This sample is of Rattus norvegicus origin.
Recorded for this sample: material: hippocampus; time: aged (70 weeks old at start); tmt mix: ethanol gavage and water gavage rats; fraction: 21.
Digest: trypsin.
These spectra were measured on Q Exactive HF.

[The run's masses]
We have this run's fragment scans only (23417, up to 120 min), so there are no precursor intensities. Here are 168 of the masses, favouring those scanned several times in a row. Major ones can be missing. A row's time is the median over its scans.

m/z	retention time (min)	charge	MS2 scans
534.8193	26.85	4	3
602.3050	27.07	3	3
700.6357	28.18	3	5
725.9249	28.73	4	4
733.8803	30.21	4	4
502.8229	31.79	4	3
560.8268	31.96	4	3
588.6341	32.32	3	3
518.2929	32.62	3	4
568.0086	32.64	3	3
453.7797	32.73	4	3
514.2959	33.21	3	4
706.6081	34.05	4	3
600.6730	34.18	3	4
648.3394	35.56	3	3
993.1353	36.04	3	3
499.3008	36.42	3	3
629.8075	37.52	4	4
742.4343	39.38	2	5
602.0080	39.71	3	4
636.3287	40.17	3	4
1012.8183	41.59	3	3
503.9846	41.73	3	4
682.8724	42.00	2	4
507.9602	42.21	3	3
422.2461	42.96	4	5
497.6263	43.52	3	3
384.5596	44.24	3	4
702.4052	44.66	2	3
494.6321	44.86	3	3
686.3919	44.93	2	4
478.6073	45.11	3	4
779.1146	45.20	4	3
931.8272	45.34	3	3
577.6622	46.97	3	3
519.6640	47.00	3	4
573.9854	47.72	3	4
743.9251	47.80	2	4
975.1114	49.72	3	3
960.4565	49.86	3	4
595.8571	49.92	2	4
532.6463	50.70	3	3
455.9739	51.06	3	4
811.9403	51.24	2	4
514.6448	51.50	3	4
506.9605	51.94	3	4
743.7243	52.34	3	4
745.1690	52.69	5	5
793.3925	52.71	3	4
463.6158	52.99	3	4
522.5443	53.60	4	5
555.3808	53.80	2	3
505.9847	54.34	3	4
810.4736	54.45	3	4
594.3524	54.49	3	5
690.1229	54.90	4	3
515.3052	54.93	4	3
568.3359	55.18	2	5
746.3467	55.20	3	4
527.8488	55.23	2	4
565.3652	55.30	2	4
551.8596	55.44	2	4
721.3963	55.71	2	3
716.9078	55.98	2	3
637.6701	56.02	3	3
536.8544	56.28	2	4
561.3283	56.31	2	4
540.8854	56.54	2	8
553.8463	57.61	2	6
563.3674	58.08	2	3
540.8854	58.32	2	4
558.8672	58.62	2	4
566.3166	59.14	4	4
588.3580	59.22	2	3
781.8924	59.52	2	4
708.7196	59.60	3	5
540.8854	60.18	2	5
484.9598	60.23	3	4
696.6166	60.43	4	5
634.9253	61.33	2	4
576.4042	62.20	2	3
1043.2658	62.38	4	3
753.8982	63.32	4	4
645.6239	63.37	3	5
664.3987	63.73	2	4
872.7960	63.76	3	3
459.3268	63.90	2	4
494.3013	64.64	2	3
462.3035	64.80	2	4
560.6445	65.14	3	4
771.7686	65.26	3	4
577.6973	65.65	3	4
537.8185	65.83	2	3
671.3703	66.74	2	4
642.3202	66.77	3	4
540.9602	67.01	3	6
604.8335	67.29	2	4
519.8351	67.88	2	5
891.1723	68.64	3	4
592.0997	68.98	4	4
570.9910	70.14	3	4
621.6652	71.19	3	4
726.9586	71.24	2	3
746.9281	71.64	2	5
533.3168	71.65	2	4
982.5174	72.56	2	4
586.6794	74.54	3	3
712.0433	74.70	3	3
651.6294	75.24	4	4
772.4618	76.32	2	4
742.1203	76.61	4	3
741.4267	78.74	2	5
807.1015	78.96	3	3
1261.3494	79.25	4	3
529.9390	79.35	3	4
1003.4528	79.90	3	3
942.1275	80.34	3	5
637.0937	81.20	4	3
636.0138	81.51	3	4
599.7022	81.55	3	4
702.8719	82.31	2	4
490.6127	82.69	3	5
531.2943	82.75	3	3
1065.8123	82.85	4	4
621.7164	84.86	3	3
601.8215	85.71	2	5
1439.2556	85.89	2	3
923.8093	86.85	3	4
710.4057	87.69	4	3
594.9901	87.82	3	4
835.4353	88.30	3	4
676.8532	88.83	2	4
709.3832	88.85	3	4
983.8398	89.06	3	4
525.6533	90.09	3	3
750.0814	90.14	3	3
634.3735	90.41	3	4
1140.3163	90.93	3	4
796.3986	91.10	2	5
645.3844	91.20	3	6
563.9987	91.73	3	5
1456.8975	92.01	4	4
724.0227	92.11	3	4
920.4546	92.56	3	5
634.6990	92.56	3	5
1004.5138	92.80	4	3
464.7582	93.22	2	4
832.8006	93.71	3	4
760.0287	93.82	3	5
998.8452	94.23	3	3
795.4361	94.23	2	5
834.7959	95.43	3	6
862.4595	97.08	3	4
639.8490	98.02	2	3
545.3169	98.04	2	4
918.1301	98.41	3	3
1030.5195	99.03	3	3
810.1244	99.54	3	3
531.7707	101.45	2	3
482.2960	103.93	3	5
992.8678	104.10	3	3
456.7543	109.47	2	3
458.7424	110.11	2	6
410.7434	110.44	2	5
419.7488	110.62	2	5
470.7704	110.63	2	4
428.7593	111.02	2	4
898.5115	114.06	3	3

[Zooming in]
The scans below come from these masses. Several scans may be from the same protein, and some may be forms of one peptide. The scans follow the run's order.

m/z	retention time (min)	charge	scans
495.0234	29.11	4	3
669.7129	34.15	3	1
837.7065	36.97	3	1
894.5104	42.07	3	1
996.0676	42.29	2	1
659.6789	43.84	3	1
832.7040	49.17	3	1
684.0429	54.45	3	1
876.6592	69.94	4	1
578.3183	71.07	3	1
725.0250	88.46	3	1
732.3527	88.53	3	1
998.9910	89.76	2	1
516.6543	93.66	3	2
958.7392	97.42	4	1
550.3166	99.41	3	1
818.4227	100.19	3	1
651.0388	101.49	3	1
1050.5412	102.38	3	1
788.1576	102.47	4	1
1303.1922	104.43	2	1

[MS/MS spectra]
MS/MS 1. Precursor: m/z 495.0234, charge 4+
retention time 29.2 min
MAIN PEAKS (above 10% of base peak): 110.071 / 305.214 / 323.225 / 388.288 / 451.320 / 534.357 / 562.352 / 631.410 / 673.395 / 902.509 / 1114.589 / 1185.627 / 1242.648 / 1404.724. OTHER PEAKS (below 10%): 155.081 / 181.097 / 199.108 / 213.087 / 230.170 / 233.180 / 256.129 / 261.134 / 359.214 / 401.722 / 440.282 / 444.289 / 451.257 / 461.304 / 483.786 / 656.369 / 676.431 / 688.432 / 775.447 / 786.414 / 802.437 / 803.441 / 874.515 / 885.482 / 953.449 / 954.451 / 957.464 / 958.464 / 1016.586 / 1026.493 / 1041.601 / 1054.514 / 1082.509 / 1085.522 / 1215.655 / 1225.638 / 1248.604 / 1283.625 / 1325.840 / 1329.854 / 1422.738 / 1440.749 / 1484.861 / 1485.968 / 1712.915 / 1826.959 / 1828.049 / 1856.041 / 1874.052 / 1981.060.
Potential peptides: no reliable match

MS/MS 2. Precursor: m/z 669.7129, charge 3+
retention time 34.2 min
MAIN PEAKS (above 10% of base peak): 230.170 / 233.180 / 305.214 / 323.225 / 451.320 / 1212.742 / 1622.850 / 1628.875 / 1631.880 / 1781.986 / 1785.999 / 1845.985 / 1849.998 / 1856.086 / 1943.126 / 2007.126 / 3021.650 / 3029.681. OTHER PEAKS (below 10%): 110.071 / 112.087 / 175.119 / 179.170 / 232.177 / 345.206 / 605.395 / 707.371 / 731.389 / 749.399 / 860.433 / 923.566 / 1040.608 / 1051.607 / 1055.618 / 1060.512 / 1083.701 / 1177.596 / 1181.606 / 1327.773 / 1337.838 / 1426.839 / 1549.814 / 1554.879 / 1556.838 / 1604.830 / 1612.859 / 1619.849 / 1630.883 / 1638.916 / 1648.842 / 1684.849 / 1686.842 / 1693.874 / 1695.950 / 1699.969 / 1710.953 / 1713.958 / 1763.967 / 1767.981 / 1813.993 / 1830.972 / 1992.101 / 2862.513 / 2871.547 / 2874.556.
Potential peptides:
1. (tmtpro)-M(ox)EVDEAEK(tmtpro)K(tmtpro), probability 90%
Source protein: 26S proteasome non-ATPase regulatory subunit 1 (Psmd1, O88761)
Annotation:
cleaved tag	305.21
y1	451.32
b4-CH4SO	731.39
b5-CH4SO	860.43
b7-CH4SO	1060.51
y4	1083.70
y5	1212.74
y6	1327.77
y7	1426.84
p	2007.13

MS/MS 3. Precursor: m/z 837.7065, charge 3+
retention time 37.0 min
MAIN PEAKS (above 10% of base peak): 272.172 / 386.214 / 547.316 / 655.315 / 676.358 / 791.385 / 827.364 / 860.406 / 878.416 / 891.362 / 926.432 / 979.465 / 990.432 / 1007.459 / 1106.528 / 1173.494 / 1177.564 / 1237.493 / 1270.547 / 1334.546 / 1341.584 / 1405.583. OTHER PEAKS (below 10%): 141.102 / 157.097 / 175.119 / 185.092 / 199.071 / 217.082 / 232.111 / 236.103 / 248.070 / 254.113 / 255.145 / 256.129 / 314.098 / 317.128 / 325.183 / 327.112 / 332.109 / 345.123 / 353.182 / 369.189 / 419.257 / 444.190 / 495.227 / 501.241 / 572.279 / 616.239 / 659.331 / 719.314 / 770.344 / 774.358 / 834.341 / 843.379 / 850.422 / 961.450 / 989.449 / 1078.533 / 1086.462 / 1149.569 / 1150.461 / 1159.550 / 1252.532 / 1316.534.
Potential peptides:
1. (tmtpro)-NQEDSEVAPSC(cam)VGDM(ox)ADNPR, probability 99%
Source protein: Septin-9 (Septin9, A6HL12)
Annotation:
int VG	157.10
y1	175.12
int PS	185.09
int SE-H2O	199.07
int SE	217.08
int SC(cam)	248.07
y2-NH3	255.15
int APS	256.13
y2	272.17
int EDS-H2O	314.10
int C(cam)VG	317.13
int PSC(cam)-H2O	327.11
int EDS	332.11
int PSC(cam)	345.12
y3-NH3	369.19
y3	386.21
b1	419.26
int PSC(cam)V	444.19
y4	501.24
b2	547.32
y5	572.28
int PSC(cam)VGD	616.24
y6-CH4SO	655.32
b3-NH3	659.33
b3	676.36
y6	719.31
y7-CH4SO	770.34
b4-NH3	774.36
b4	791.39
y8-CH4SO	827.36
y7	834.34
a5	850.42
b5-H2O	860.41
b5	878.42
y8	891.36
y9-CH4SO	926.43
a6	979.47
b6-H2O	989.45
y9	990.43
b6	1007.46
a7	1078.53
y10-CH4SO	1086.46
b7	1106.53
a8	1149.57
y10	1150.46
b8-H2O	1159.55
y11-CH4SO	1173.49
b8	1177.56
y11	1237.49
y12-CH4SO	1270.55
y12-H2O	1316.53
y12	1334.55
y13-CH4SO	1341.58
y13	1405.58

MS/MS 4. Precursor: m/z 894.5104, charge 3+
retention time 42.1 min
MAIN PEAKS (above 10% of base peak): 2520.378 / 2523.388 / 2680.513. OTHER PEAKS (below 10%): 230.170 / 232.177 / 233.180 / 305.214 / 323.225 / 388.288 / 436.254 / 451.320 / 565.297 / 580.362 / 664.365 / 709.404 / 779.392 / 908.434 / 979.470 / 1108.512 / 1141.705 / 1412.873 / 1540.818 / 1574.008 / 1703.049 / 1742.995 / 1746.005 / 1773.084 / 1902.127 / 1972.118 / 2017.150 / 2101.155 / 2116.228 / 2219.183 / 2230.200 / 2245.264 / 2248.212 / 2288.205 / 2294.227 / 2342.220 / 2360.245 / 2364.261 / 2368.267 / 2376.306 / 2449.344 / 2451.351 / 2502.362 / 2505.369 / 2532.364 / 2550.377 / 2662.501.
Potential peptides:
1. (tmtpro)-MEVDEAEK(tmtpro)K(tmtpro)EEK(tmtpro), probability 90%
Source protein: 26S proteasome non-ATPase regulatory subunit 1 (Psmd1, O88761)
Annotation:
cleaved tag	305.21
b1	436.25
y1	451.32
b2	565.30
y2	580.36
b3	664.37
y3	709.40
b4	779.39
b5	908.43
b6	979.47
b7	1108.51
y4	1141.71
b8	1540.82
y5	1574.01
y6	1703.05

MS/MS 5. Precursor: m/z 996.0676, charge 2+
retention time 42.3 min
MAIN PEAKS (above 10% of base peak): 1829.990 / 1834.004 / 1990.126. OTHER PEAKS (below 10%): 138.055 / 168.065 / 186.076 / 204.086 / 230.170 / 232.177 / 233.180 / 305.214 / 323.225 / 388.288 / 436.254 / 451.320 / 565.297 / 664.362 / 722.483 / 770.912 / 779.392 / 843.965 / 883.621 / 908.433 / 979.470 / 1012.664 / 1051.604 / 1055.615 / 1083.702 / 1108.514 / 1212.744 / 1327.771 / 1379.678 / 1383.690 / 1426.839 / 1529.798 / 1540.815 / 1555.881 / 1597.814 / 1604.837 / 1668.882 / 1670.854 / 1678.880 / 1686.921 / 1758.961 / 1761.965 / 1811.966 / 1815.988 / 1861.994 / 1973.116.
Compared with scan 2, this peptide measures about 16.00 Da lighter. The peaks in common include that scan's y1, y4, y5, y6 and y7.
Potential peptides:
1. (tmtpro)-MEVDEAEK(tmtpro)K(tmtpro), probability 99%
Source protein: 26S proteasome non-ATPase regulatory subunit 1 (Psmd1, O88761)
Annotation:
cleaved tag	305.21
b1	436.25
y1	451.32
b2	565.30
b3	664.36
b8 2+	770.91
b4	779.39
y2	883.62
b5	908.43
b6	979.47
y3	1012.66
y4	1083.70
b7	1108.51
y5	1212.74
y6	1327.77
y7	1426.84
b8	1540.82
y8	1555.88

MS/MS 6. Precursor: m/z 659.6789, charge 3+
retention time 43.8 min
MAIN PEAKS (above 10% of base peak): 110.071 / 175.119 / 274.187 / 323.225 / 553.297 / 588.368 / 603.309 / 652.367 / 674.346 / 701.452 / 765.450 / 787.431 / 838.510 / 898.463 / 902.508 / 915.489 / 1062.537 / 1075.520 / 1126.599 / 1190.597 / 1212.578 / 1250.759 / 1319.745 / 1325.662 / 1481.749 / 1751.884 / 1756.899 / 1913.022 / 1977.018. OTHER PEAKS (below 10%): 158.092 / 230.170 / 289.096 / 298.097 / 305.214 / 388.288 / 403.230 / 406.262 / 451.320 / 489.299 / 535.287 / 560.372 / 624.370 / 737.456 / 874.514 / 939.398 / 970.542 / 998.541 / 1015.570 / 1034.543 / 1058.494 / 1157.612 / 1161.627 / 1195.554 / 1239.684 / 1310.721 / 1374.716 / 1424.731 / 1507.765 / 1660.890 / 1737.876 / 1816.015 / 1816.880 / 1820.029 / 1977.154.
Potential peptides:
1. (tmtpro)-TM(ox)VLHC(cam)QLAAEEVR, probability 99%
Source protein: C2CD2-like (C2cd2l, F7EUW3)
Annotation:
imm H	110.07
y1-NH3	158.09
y1	175.12
y2	274.19
int C(cam)Q	289.10
int HC(cam)	298.10
cleaved tag	305.21
y3	403.23
b1	406.26
b2-CH4SO	489.30
b2-H2O	535.29
b2	553.30
b3-CH4SO	588.37
y5	603.31
a3	624.37
b3	652.37
y6	674.35
b4-CH4SO	701.45
a4	737.46
b4	765.45
y7	787.43
b5-CH4SO	838.51
a5	874.51
y8-NH3	898.46
b5	902.51
y8	915.49
b6-CH4SO	998.54
a6	1034.54
y9-NH3	1058.49
b6	1062.54
y9	1075.52
b7-CH4SO	1126.60
b7	1190.60
y10-NH3	1195.55
y10	1212.58
b8-CH4SO	1239.68
b9-CH4SO	1310.72
y11	1325.66
b9	1374.72
y12	1424.73
y13-CH4SO	1507.77
p	1977.02

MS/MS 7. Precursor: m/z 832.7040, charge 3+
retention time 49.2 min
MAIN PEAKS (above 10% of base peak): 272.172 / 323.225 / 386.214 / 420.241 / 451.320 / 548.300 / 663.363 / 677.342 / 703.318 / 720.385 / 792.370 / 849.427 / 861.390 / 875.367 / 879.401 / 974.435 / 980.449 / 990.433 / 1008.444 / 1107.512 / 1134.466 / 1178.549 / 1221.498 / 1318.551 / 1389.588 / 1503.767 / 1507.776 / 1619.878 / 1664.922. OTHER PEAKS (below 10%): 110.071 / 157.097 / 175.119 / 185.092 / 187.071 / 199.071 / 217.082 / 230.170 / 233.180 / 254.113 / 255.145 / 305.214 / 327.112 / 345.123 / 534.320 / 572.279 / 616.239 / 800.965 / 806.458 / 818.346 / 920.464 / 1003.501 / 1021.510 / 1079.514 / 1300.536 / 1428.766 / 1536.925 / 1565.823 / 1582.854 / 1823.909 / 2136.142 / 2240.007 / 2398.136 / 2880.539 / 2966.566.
Relative to scan 3, the neutral mass is about 15.01 Da lighter. Recurring here: scan 3's y1, y2, y3 and y5.
Potential peptides:
1. (tmtpro)-N(deam)QEDSEVAPSC(cam)VGDMADNPR, probability 99%
Source protein: Septin-9 (Septin9, A6HL12)
Annotation:
int VG	157.10
y1	175.12
int PS	185.09
int AD	187.07
int SE-H2O	199.07
int SE	217.08
y2-NH3	255.15
y2	272.17
cleaved tag	305.21
int PSC(cam)-H2O	327.11
int PSC(cam)	345.12
y3	386.21
b1	420.24
b2	548.30
y5	572.28
int PSC(cam)VGD	616.24
b3	677.34
y6	703.32
b4	792.37
y7	818.35
b5-H2O	861.39
y8	875.37
b5	879.40
y9	974.44
a6	980.45
b6-H2O	990.43
b6	1008.44
a7	1079.51
b7	1107.51
y10	1134.47
b8	1178.55
y11	1221.50
y12-H2O	1300.54
y12	1318.55
y13	1389.59

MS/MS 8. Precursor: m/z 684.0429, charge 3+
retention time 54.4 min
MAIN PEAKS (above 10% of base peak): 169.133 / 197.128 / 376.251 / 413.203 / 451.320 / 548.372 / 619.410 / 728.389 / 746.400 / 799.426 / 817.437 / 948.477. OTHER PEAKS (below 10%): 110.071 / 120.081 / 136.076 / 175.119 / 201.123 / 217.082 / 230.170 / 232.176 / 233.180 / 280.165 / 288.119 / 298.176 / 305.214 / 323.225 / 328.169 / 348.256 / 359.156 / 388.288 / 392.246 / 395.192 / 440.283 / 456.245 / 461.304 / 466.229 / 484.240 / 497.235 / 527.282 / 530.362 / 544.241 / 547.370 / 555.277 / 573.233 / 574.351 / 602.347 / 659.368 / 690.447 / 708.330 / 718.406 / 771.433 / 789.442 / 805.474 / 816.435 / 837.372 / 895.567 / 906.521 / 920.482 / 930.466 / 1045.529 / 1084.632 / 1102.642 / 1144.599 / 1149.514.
Potential peptides:
1. (tmtpro)-APEGSAMPVTDAAPK(tmtpro), probability 99%
Source protein: Septin-9 (Septin9, A6HL12)
Annotation:
int PV-CO	169.13
int PV	197.13
int VT	201.12
int TD	217.08
int PVT-H2O	280.17
int TDA	288.12
int PVT	298.18
cleaved tag	305.21
int MPV	328.17
a1	348.26
int TDAA	359.16
b1	376.25
int PVTD	413.20
y1	451.32
int PVTDA	484.24
y2-H2O	530.36
y2	548.37
int PVTDAA	555.28
int PEGSAM	573.23
a3	574.35
b3	602.35
y3	619.41
b4	659.37
y4	690.45
a5	718.41
b5-H2O	728.39
b5	746.40
a6	789.44
b6-H2O	799.43
y5	805.47
b6	817.44
y6	906.52
a7	920.48
b7-H2O	930.47
b7	948.48
b8	1045.53
y8-H2O	1084.63
y8	1102.64
b9	1144.60

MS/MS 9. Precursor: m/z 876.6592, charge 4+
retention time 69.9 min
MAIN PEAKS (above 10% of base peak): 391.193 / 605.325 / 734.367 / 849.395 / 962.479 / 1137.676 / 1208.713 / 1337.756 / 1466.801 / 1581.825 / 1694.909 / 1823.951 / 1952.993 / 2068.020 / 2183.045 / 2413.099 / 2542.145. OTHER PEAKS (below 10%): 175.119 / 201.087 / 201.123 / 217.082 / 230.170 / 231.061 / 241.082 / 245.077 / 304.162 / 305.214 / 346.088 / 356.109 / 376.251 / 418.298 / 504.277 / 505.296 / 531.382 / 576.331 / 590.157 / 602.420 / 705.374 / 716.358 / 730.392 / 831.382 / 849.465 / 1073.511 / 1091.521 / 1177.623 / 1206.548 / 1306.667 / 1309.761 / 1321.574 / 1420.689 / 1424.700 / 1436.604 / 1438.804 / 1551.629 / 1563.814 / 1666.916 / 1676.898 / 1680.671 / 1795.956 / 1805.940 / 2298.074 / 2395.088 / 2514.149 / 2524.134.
Potential peptides:
1. (tmtpro)-AEAEK(tmtpro)AEEDLEEDDDDELDETLSER, probability 99%
Source protein: Mitochondrial import receptor subunit TOM22 homolog (Tomm22, Q75Q41)
Annotation:
y1	175.12
int EA	201.09
int LS	201.12
int SE	217.08
int DD	231.06
int ED	245.08
y2	304.16
cleaved tag	305.21
int DDD	346.09
b1	376.25
y3	391.19
y4	504.28
b2	505.30
b3	576.33
y5	605.33
b4	705.37
y6-H2O	716.36
y6	734.37
y7-H2O	831.38
y7	849.40
y8	962.48
y9-H2O	1073.51
y9	1091.52
b5	1137.68
y10	1206.55
b6	1208.71
a7	1309.76
y11	1321.57
b7	1337.76
y12	1436.60
a8	1438.80
b8	1466.80
y13	1551.63
b9-H2O	1563.81
b9	1581.83
a10	1666.92
b10-H2O	1676.90
y14	1680.67
b10	1694.91
a11	1795.96
b11-H2O	1805.94
b11	1823.95
b12	1952.99
b13	2068.02
b14	2183.05
b15	2298.07
b16-H2O	2395.09
b16	2413.10
a17	2514.15
b17-H2O	2524.13
b17	2542.15

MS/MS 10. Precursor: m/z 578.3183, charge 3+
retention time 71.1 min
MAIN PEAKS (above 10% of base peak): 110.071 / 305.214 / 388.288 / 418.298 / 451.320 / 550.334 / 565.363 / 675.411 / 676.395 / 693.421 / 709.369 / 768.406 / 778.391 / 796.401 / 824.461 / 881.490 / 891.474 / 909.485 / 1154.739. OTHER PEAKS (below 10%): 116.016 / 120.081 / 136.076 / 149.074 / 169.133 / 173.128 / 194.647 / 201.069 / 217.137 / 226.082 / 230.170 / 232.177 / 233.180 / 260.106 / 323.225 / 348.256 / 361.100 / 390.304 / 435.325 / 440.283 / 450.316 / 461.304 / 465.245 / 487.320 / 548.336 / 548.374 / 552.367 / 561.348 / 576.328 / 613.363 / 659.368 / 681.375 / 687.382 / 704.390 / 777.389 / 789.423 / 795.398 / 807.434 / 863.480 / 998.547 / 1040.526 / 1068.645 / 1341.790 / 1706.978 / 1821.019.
Potential peptides:
1. (tmtpro)-LC(cam)MSLMQNK(tmtpro), probability 99%
Source protein: 26S proteasome non-ATPase regulatory subunit 1 (Psmd1, O88761)
Annotation:
int MQ	260.11
cleaved tag	305.21
a1	390.30
b1	418.30
y1	451.32
y2-NH3	548.34
a2	550.33
y2	565.36
y3-H2O	675.41
y3-NH3	676.40
a3	681.38
y3	693.42
b3	709.37
a4	768.41
b4-H2O	778.39
b4	796.40
y4-NH3	807.43
y4	824.46
a5	881.49
b5-H2O	891.47
b5	909.49
b6	1040.53

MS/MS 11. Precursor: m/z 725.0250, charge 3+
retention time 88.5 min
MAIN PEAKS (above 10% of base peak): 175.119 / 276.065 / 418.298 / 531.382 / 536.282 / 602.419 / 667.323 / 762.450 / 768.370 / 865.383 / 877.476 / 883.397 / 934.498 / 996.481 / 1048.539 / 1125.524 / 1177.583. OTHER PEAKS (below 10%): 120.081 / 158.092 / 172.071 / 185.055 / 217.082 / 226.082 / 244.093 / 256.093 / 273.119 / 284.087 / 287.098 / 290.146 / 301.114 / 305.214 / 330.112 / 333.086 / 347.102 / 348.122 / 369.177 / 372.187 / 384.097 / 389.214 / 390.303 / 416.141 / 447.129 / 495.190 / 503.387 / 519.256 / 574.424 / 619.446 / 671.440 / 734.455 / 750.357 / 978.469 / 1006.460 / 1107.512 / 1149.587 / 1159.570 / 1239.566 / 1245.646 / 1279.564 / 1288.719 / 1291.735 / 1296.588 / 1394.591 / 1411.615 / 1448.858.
Potential peptides:
1. (tmtpro)-LLAC(cam)DGNEIDTMFVDR, probability 99%
Source protein: Phosphatidylserine lipase ABHD16A (Abhd16a, Q6MG55)
Annotation:
imm F	120.08
y1-NH3	158.09
int GN	172.07
y1	175.12
int DT	217.08
int NE-H2O	226.08
int NE	244.09
y2-NH3	273.12
int C(cam)D	276.07
int DGN	287.10
y2	290.15
int GNE	301.11
cleaved tag	305.21
int DTM-H2O	330.11
int C(cam)DG	333.09
int AC(cam)D	347.10
int DTM	348.12
y3-NH3	372.19
y3	389.21
a1	390.30
int DGNE	416.14
b1	418.30
int C(cam)DGN	447.13
int DTMF	495.19
a2	503.39
y4-NH3	519.26
b2	531.38
y4	536.28
a3	574.42
b3	602.42
y5	667.32
a4	734.46
y6-H2O	750.36
b4	762.45
y6	768.37
y7-H2O	865.38
b5	877.48
y7	883.40
b6	934.50
y8-H2O	978.47
y8	996.48
b7	1048.54
y9-H2O	1107.51
y9	1125.52
a8	1149.59
b8-H2O	1159.57
b8	1177.58
y10	1239.57
y11-NH3	1279.56
y11	1296.59
y12-NH3	1394.59
y12	1411.62

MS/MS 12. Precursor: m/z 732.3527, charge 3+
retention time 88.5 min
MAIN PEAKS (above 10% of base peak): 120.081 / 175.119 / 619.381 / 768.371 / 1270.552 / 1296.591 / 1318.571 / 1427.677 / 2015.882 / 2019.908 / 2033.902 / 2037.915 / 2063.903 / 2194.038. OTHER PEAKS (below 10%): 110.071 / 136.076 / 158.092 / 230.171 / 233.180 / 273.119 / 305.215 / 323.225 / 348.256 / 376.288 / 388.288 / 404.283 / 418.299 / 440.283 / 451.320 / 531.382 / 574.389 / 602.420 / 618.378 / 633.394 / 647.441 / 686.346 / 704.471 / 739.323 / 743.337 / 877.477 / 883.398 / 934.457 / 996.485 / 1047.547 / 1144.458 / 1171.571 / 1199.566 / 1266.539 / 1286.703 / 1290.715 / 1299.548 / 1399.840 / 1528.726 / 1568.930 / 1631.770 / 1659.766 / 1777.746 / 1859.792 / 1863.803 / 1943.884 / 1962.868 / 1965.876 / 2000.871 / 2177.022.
Compared with scan 11, this peptide measures about 21.98 Da heavier. The peaks in common include scan 11's b1, b2, b3, y1, y6, y7, y8 and y11. Shifted by that mass: scan 11's b8 to 1199.57.
Potential peptides:
1. (tmtpro)-LLAC(cam)DGNEIDTMFVDR and a sodium ion in place of a proton (+21.982 Da), position not fixed by the fragments, probability 90%
Source protein: Phosphatidylserine lipase ABHD16A (Abhd16a, Q6MG55)
Annotation:
imm F	120.08
y1-NH3	158.09
y1	175.12
y2-NH3	273.12
cleaved tag	305.22
b1	418.30
b2	531.38
b3	602.42
y6	768.37
y7	883.40
y8	996.49
a8	1171.57
b8	1199.57
y11	1296.59
b10	1427.68
b11	1528.73
a12	1631.77
b12	1659.77
y15	1777.75

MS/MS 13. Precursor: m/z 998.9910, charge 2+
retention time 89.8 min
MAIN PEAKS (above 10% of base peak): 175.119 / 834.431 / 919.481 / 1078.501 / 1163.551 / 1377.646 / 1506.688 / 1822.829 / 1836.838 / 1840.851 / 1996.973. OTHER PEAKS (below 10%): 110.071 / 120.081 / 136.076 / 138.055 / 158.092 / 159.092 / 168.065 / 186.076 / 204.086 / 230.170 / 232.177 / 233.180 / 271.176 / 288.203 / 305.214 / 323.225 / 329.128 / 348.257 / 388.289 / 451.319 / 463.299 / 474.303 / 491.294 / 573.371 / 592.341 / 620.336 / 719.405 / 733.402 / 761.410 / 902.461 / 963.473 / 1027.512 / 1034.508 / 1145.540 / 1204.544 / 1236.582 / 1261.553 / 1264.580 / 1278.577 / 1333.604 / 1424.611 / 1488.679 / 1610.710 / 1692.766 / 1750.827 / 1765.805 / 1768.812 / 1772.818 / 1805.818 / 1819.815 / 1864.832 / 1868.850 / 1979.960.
Potential peptides:
1. (tmtpro)-WEVDEDWC(cam)VSVLR, probability 99%
Source protein: Phosphatidylserine lipase ABHD16A (Abhd16a, Q6MG55)
Annotation:
y1-NH3	158.09
imm W	159.09
y1	175.12
y2-NH3	271.18
y2	288.20
cleaved tag	305.21
a1	463.30
y4	474.30
b1	491.29
y5	573.37
a2	592.34
b2	620.34
b3	719.41
y6	733.40
b4	834.43
y7-NH3	902.46
y7	919.48
b5	963.47
y8	1034.51
b6	1078.50
y9-H2O	1145.54
y9	1163.55
a7	1236.58
y10-NH3	1261.55
b7	1264.58
y10	1278.58
y11	1377.65
b8	1424.61
y12-H2O	1488.68
y12	1506.69
b10	1610.71
p	1996.97

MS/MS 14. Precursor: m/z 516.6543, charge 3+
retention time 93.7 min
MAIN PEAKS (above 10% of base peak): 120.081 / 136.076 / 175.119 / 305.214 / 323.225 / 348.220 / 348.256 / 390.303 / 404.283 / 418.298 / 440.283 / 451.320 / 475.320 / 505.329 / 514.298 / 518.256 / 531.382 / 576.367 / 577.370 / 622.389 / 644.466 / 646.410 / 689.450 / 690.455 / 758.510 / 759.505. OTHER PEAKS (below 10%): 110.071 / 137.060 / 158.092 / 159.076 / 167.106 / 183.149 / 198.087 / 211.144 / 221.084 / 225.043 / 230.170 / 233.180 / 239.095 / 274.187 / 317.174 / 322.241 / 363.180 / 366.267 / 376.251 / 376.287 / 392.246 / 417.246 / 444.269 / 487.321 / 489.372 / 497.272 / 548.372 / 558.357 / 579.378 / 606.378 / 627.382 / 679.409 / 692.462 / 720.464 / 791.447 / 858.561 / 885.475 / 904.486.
Potential peptides:
1. (tmtpro)-ILLNYLPLER, probability 99%
Source protein: TBC1 domain family, member 13 (Tbc1d13, A0ABK0LAM5)
Annotation:
imm Y	136.08
y1-NH3	158.09
y1	175.12
cleaved tag	305.21
a1	390.30
y3	417.25
b1	418.30
y4-NH3	497.27
y4	514.30
b2	531.38
y5	627.38
b3	644.47
b4	758.51
y7	904.49

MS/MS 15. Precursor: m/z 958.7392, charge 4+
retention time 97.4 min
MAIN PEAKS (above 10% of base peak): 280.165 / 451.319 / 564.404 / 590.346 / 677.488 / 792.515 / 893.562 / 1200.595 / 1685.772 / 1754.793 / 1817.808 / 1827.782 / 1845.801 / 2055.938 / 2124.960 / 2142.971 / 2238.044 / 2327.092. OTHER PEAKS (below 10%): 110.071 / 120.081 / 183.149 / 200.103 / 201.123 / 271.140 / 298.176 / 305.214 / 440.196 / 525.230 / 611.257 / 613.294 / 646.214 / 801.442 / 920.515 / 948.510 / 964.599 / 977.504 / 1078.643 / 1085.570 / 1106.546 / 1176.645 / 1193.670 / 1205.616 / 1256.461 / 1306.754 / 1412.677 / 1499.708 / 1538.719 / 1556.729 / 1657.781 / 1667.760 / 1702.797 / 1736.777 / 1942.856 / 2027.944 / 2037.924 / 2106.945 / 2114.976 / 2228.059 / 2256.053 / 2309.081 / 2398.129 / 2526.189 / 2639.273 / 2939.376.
Potential peptides:
1. (tmtpro)-GLDPNFHDPDSGEC(cam)PLSLAAQLDNATDLLK(tmtpro), probability 99%
Source protein: SH3 and multiple ankyrin repeat domains protein 3 (Shank3, Q9JLU4)
Annotation:
imm H	110.07
imm F	120.08
int AQ	200.10
int LS	201.12
int AAQ	271.14
int PLS-H2O	280.17
int PLS	298.18
cleaved tag	305.21
y1	451.32
y2	564.40
b3	590.35
int PNFHD	611.26
int PDSGEC(cam)	646.21
y3	677.49
y4	792.52
b5	801.44
y5	893.56
a6	920.52
b6	948.51
y6	964.60
y7	1078.64
b7	1085.57
y8-NH3	1176.65
y8	1193.67
b8	1200.60
y9	1306.75
b10	1412.68
b11	1499.71
b12-H2O	1538.72
b12	1556.73
a13	1657.78
b13-H2O	1667.76
b13	1685.77
a14	1817.81
b14-H2O	1827.78
b14	1845.80
b15	1942.86
a16	2027.94
b16-H2O	2037.92
b16	2055.94
a17	2114.98
b17-H2O	2124.96
b17	2142.97
a18	2228.06
b18-H2O	2238.04
b18	2256.05
b19-H2O	2309.08
b19	2327.09
b20	2398.13
b21	2526.19
b22	2639.27
b25	2939.38

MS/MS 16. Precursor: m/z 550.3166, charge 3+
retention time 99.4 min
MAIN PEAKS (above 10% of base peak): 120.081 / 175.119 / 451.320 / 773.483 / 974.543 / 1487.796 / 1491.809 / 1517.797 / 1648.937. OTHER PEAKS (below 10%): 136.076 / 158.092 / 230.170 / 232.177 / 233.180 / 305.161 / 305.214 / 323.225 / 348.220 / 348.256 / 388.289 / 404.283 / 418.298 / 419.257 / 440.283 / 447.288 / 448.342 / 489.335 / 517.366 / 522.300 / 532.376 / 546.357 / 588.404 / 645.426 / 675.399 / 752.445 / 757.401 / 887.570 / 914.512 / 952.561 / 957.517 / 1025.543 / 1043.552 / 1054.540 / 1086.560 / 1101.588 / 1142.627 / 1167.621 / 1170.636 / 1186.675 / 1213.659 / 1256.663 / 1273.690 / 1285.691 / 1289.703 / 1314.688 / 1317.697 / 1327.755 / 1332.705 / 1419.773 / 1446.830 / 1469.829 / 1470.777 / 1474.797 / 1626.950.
Potential peptides:
1. (tmtpro)-AAVESLGFILFR + a sodium ion in place of a proton (+21.982 Da) (site open), probability 75%
Source protein: 26S proteasome non-ATPase regulatory subunit 1 (Psmd1, O88761), if the peptide is right
Annotation:
imm F	120.08
y1-NH3	158.09
y1	175.12
y2-NH3	305.16
cleaved tag	305.21
a1	348.26
b2	447.29
b3	546.36
y6	752.45
y8	952.56
y9-NH3	1086.56
b8	1101.59
y11-NH3	1256.66
y11	1273.69
b10	1327.76
p	1648.94

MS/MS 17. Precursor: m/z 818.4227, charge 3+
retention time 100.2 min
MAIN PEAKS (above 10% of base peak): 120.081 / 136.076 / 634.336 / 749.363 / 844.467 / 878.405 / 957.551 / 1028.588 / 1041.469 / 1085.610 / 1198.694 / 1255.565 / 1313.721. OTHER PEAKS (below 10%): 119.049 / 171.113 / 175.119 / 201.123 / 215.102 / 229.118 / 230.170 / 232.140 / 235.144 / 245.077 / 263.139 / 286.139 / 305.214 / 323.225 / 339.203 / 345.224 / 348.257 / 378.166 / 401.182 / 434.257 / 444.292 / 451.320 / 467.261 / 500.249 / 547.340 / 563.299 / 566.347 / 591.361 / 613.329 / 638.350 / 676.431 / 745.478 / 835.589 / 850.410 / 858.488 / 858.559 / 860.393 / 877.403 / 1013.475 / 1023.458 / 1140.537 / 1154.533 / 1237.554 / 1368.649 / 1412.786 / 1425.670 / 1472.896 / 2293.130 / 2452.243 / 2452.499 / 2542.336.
Potential peptides:
1. (tmtpro)-EEADEYVDIGALN(-nh3)GVFVLGR, probability 70%
Source protein: ATP-citrate synthase (Acly, P16638), if the peptide is right
Annotation:
imm F	120.08
imm Y	136.08
int IG	171.11
y1	175.12
int DI-CO	201.12
int VD	215.10
int DI	229.12
y2	232.14
int YV-CO	235.14
int DE	245.08
int YV	263.14
int DIG	286.14
cleaved tag	305.21
y3	345.22
int YVD	378.17
int N(-nh3)GVF	401.18
b1	434.26
y4	444.29
b2	563.30
y5	591.36
b3	634.34
b4	749.36
y8	844.47
a5	850.41
b5-H2O	860.39
b5	878.41
y9	957.55
a6	1013.48
b6-H2O	1023.46
y10	1028.59
b6	1041.47
y11	1085.61
b7	1140.54
y12	1198.69
b8-H2O	1237.55
b8	1255.57
y13	1313.72
b9	1368.65
y14	1412.79
b10	1425.67

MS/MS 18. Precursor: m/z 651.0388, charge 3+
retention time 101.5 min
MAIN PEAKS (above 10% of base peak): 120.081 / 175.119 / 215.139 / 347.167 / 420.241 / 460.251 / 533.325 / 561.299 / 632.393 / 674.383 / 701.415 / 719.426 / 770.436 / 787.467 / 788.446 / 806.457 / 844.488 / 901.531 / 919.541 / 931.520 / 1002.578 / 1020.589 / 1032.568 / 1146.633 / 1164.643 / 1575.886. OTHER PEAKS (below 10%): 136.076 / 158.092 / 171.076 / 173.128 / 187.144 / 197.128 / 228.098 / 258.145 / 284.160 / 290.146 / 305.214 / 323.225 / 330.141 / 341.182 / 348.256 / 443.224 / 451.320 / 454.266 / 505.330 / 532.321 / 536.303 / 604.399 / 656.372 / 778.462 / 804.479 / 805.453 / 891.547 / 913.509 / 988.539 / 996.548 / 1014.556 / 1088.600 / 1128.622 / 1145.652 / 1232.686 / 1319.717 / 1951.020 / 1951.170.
Potential peptides:
1. (tmtpro)-DLVSSLTSGLLTIGDR, probability 99%
Source protein: ATP-citrate synthase (Acly, P16638)
Annotation:
y1-NH3	158.09
y1	175.12
int LT-CO	187.14
int LT-H2O	197.13
int LT	215.14
int SGL	258.15
y2	290.15
cleaved tag	305.21
y3-NH3	330.14
y3	347.17
b1	420.24
y4-NH3	443.22
y4	460.25
a2	505.33
b2	533.33
y5	561.30
a3	604.40
b3	632.39
y6-H2O	656.37
y6	674.38
b4-H2O	701.42
b4	719.43
y7-NH3	770.44
a5	778.46
y7	787.47
b5-H2O	788.45
b5	806.46
y8	844.49
a6	891.55
b6-H2O	901.53
y9-H2O	913.51
b6	919.54
y9	931.52
b7-H2O	1002.58
y10-H2O	1014.56
b7	1020.59
y10	1032.57
y11-NH3	1128.62
y11	1145.65
b9-H2O	1146.63
b9	1164.64
y12	1232.69
y13	1319.72

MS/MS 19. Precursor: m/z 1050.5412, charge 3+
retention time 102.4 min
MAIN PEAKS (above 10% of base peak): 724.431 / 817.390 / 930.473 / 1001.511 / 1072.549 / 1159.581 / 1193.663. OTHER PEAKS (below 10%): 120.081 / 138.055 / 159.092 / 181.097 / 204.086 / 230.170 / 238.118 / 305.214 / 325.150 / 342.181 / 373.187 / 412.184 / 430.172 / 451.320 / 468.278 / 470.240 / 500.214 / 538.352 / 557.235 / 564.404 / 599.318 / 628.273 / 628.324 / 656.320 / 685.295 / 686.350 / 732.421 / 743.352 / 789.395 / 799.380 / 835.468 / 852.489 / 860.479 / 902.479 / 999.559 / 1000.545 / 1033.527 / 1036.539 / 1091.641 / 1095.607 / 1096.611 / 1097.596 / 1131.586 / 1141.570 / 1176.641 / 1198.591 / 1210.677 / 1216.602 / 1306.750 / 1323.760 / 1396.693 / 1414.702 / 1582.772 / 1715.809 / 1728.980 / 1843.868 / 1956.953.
Potential peptides:
1. (tmtpro)-YMSMLAASGPTWDQLPPFQWSK(tmtpro), probability 99%
Source protein: Putative phospholipase B-like 2 (Plbd2, Q4QQW8)
Annotation:
imm F	120.08
imm W	159.09
cleaved tag	305.21
int PPF	342.18
int PFQ	373.19
int WDQ	430.17
y1	451.32
b1	468.28
int PPFQ	470.24
int PTWD	500.21
y2	538.35
b2	599.32
int PTWDQ	628.27
int PPFQW	656.32
b3	686.35
y3	724.43
int PPFQWS	743.35
a4	789.40
b4-H2O	799.38
b4	817.39
y4-NH3	835.47
y4	852.49
a5	902.48
b5	930.47
y5	999.56
b6	1001.51
b7	1072.55
y6	1096.61
a8	1131.59
b8-H2O	1141.57
b8	1159.58
y7-NH3	1176.64
y7	1193.66
b9-H2O	1198.59
b9	1216.60
y8	1306.75
b11-H2O	1396.69
b11	1414.70
b12-H2O	1582.77
b13	1715.81
b14	1843.87
b15	1956.95

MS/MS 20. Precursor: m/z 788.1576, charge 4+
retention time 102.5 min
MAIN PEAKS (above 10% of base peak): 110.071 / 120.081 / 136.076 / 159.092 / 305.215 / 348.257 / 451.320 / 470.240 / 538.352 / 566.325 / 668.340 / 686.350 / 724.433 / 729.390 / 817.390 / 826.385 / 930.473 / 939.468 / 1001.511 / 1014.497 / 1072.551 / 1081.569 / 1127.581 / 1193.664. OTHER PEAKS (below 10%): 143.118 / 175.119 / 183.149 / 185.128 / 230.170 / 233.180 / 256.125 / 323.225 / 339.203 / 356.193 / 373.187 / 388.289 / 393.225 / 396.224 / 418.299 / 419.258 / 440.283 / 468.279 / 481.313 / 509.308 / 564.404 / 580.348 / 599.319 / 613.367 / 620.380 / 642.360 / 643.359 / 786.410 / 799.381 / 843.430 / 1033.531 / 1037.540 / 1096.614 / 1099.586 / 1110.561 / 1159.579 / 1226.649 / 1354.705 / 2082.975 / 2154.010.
The same neutral mass as scan 19, at another charge and at about the same time. Shared peaks include that scan's b6, b7, b8, y1, y2, y3, y6 and y7.
Potential peptides:
1. (tmtpro)-YMSMLAASGPTWDQLPPFQWSK(tmtpro), probability 99%
Source protein: Putative phospholipase B-like 2 (Plbd2, Q4QQW8)
Annotation:
imm F	120.08
imm Y	136.08
imm W	159.09
int LA	185.13
cleaved tag	305.22
int QLP	339.20
int PFQ	373.19
a1	440.28
y1	451.32
b1	468.28
int PPFQ	470.24
y2	538.35
b2	599.32
b3-H2O	668.34
b3	686.35
y3	724.43
b4-H2O	799.38
b4	817.39
b5	930.47
b6	1001.51
b7	1072.55
y6	1096.61
b8	1159.58
y7	1193.66

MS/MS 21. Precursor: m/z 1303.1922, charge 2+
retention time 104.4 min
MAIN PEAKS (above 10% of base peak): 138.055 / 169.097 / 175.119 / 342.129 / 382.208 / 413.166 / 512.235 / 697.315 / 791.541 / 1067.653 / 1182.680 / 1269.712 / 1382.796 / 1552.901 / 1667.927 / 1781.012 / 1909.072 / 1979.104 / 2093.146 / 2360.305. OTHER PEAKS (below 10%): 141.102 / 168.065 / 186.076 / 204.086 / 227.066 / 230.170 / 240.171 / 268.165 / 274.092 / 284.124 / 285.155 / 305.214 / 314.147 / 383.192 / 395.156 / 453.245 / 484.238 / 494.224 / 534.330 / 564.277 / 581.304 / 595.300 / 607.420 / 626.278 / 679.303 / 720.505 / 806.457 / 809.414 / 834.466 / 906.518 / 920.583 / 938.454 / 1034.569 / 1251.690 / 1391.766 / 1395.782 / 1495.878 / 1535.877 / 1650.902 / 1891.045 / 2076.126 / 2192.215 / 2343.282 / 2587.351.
Potential peptides:
1. (ac)-SDPAVNAQLDGIISDFEALK(tmtpro)R, probability 99%
Source protein: Septin-9 (Septin9, A6HL12)
Annotation:
int PA-CO	141.10
int PA	169.10
y1	175.12
b2-H2O	227.07
int PAV	268.17
int DPA	284.12
int AVN	285.16
cleaved tag	305.21
int NAQ	314.15
b3	342.13
int PAVN	382.21
int DPAV	383.19
b4-H2O	395.16
b4	413.17
int PAVNA	453.25
a5	484.24
b5-H2O	494.22
b5	512.24
int PAVNAQ	581.30
y2	607.42
b6	626.28
b7-H2O	679.30
b7	697.32
y3	720.51
y4	791.54
y12 2+	834.47
y5	920.58
b9	938.45
y6	1067.65
y7	1182.68
y8-H2O	1251.69
y8	1269.71
y9	1382.80
y10	1495.88
y11-NH3	1535.88
y11	1552.90
y12-NH3	1650.90
y12	1667.93
y13	1781.01
y14-H2O	1891.05
y14	1909.07
y16-H2O	2076.13
y19-H2O	2343.28

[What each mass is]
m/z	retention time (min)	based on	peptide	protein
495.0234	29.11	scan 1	not assigned	-
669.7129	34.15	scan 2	(tmtpro)-M(ox)EVDEAEK(tmtpro)K(tmtpro)	Psmd1
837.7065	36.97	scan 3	(tmtpro)-NQEDSEVAPSC(cam)VGDM(ox)ADNPR	Septin9
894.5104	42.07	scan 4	(tmtpro)-MEVDEAEK(tmtpro)K(tmtpro)EEK(tmtpro)	Psmd1
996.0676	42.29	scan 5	(tmtpro)-MEVDEAEK(tmtpro)K(tmtpro)	Psmd1
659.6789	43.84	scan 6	(tmtpro)-TM(ox)VLHC(cam)QLAAEEVR	C2cd2l
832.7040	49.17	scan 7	(tmtpro)-N(deam)QEDSEVAPSC(cam)VGDMADNPR	Septin9
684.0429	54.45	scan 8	(tmtpro)-APEGSAMPVTDAAPK(tmtpro)	Septin9
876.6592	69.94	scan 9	(tmtpro)-AEAEK(tmtpro)AEEDLEEDDDDELDETLSER	Tomm22
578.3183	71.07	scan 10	(tmtpro)-LC(cam)MSLMQNK(tmtpro)	Psmd1
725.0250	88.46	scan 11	(tmtpro)-LLAC(cam)DGNEIDTMFVDR	Abhd16a
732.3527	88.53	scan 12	(tmtpro)-LLAC(cam)DGNEIDTMFVDR with a sodium ion in place of a proton (+21.982 Da); the site is not settled	Abhd16a
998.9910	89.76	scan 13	(tmtpro)-WEVDEDWC(cam)VSVLR	Abhd16a
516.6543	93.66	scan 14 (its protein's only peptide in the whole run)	(tmtpro)-ILLNYLPLER	Tbc1d13 (rests on one peptide)
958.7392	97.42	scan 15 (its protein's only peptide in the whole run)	(tmtpro)-GLDPNFHDPDSGEC(cam)PLSLAAQLDNATDLLK(tmtpro)	Shank3 (rests on one peptide)
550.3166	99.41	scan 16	(tmtpro)-AAVESLGFILFR plus a sodium ion in place of a proton (+21.982 Da), site not determined (uncertain)	Psmd1, if the peptide is right
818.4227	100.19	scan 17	(tmtpro)-EEADEYVDIGALN(-nh3)GVFVLGR (uncertain)	Acly, if the peptide is right
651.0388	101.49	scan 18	(tmtpro)-DLVSSLTSGLLTIGDR	Acly
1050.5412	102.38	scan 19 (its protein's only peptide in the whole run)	(tmtpro)-YMSMLAASGPTWDQLPPFQWSK(tmtpro)	Plbd2 (rests on one peptide)
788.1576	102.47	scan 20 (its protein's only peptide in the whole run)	(tmtpro)-YMSMLAASGPTWDQLPPFQWSK(tmtpro)	Plbd2 (rests on one peptide)
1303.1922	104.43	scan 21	(ac)-SDPAVNAQLDGIISDFEALK(tmtpro)R	Septin9

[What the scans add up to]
- Scans 2, 4, 5 and 10: 3 peptides of 26S proteasome non-ATPase regulatory subunit 1 (Psmd1, O88761). These scans cover residues 183-191 and 854-865 of its 953 residues. Scan 16 may belong here too.
- Scans 3, 7, 8 and 21: 3 peptides of Septin-9 (Septin9, A6HL12). These scans cover residues 2-22, 166-180 and 229-248 of its 576 residues.
- Scans 11, 12 and 13: 2 peptides of Phosphatidylserine lipase ABHD16A (Abhd16a, Q6MG55). These scans cover residues 255-270 and 489-501 of its 558 residues.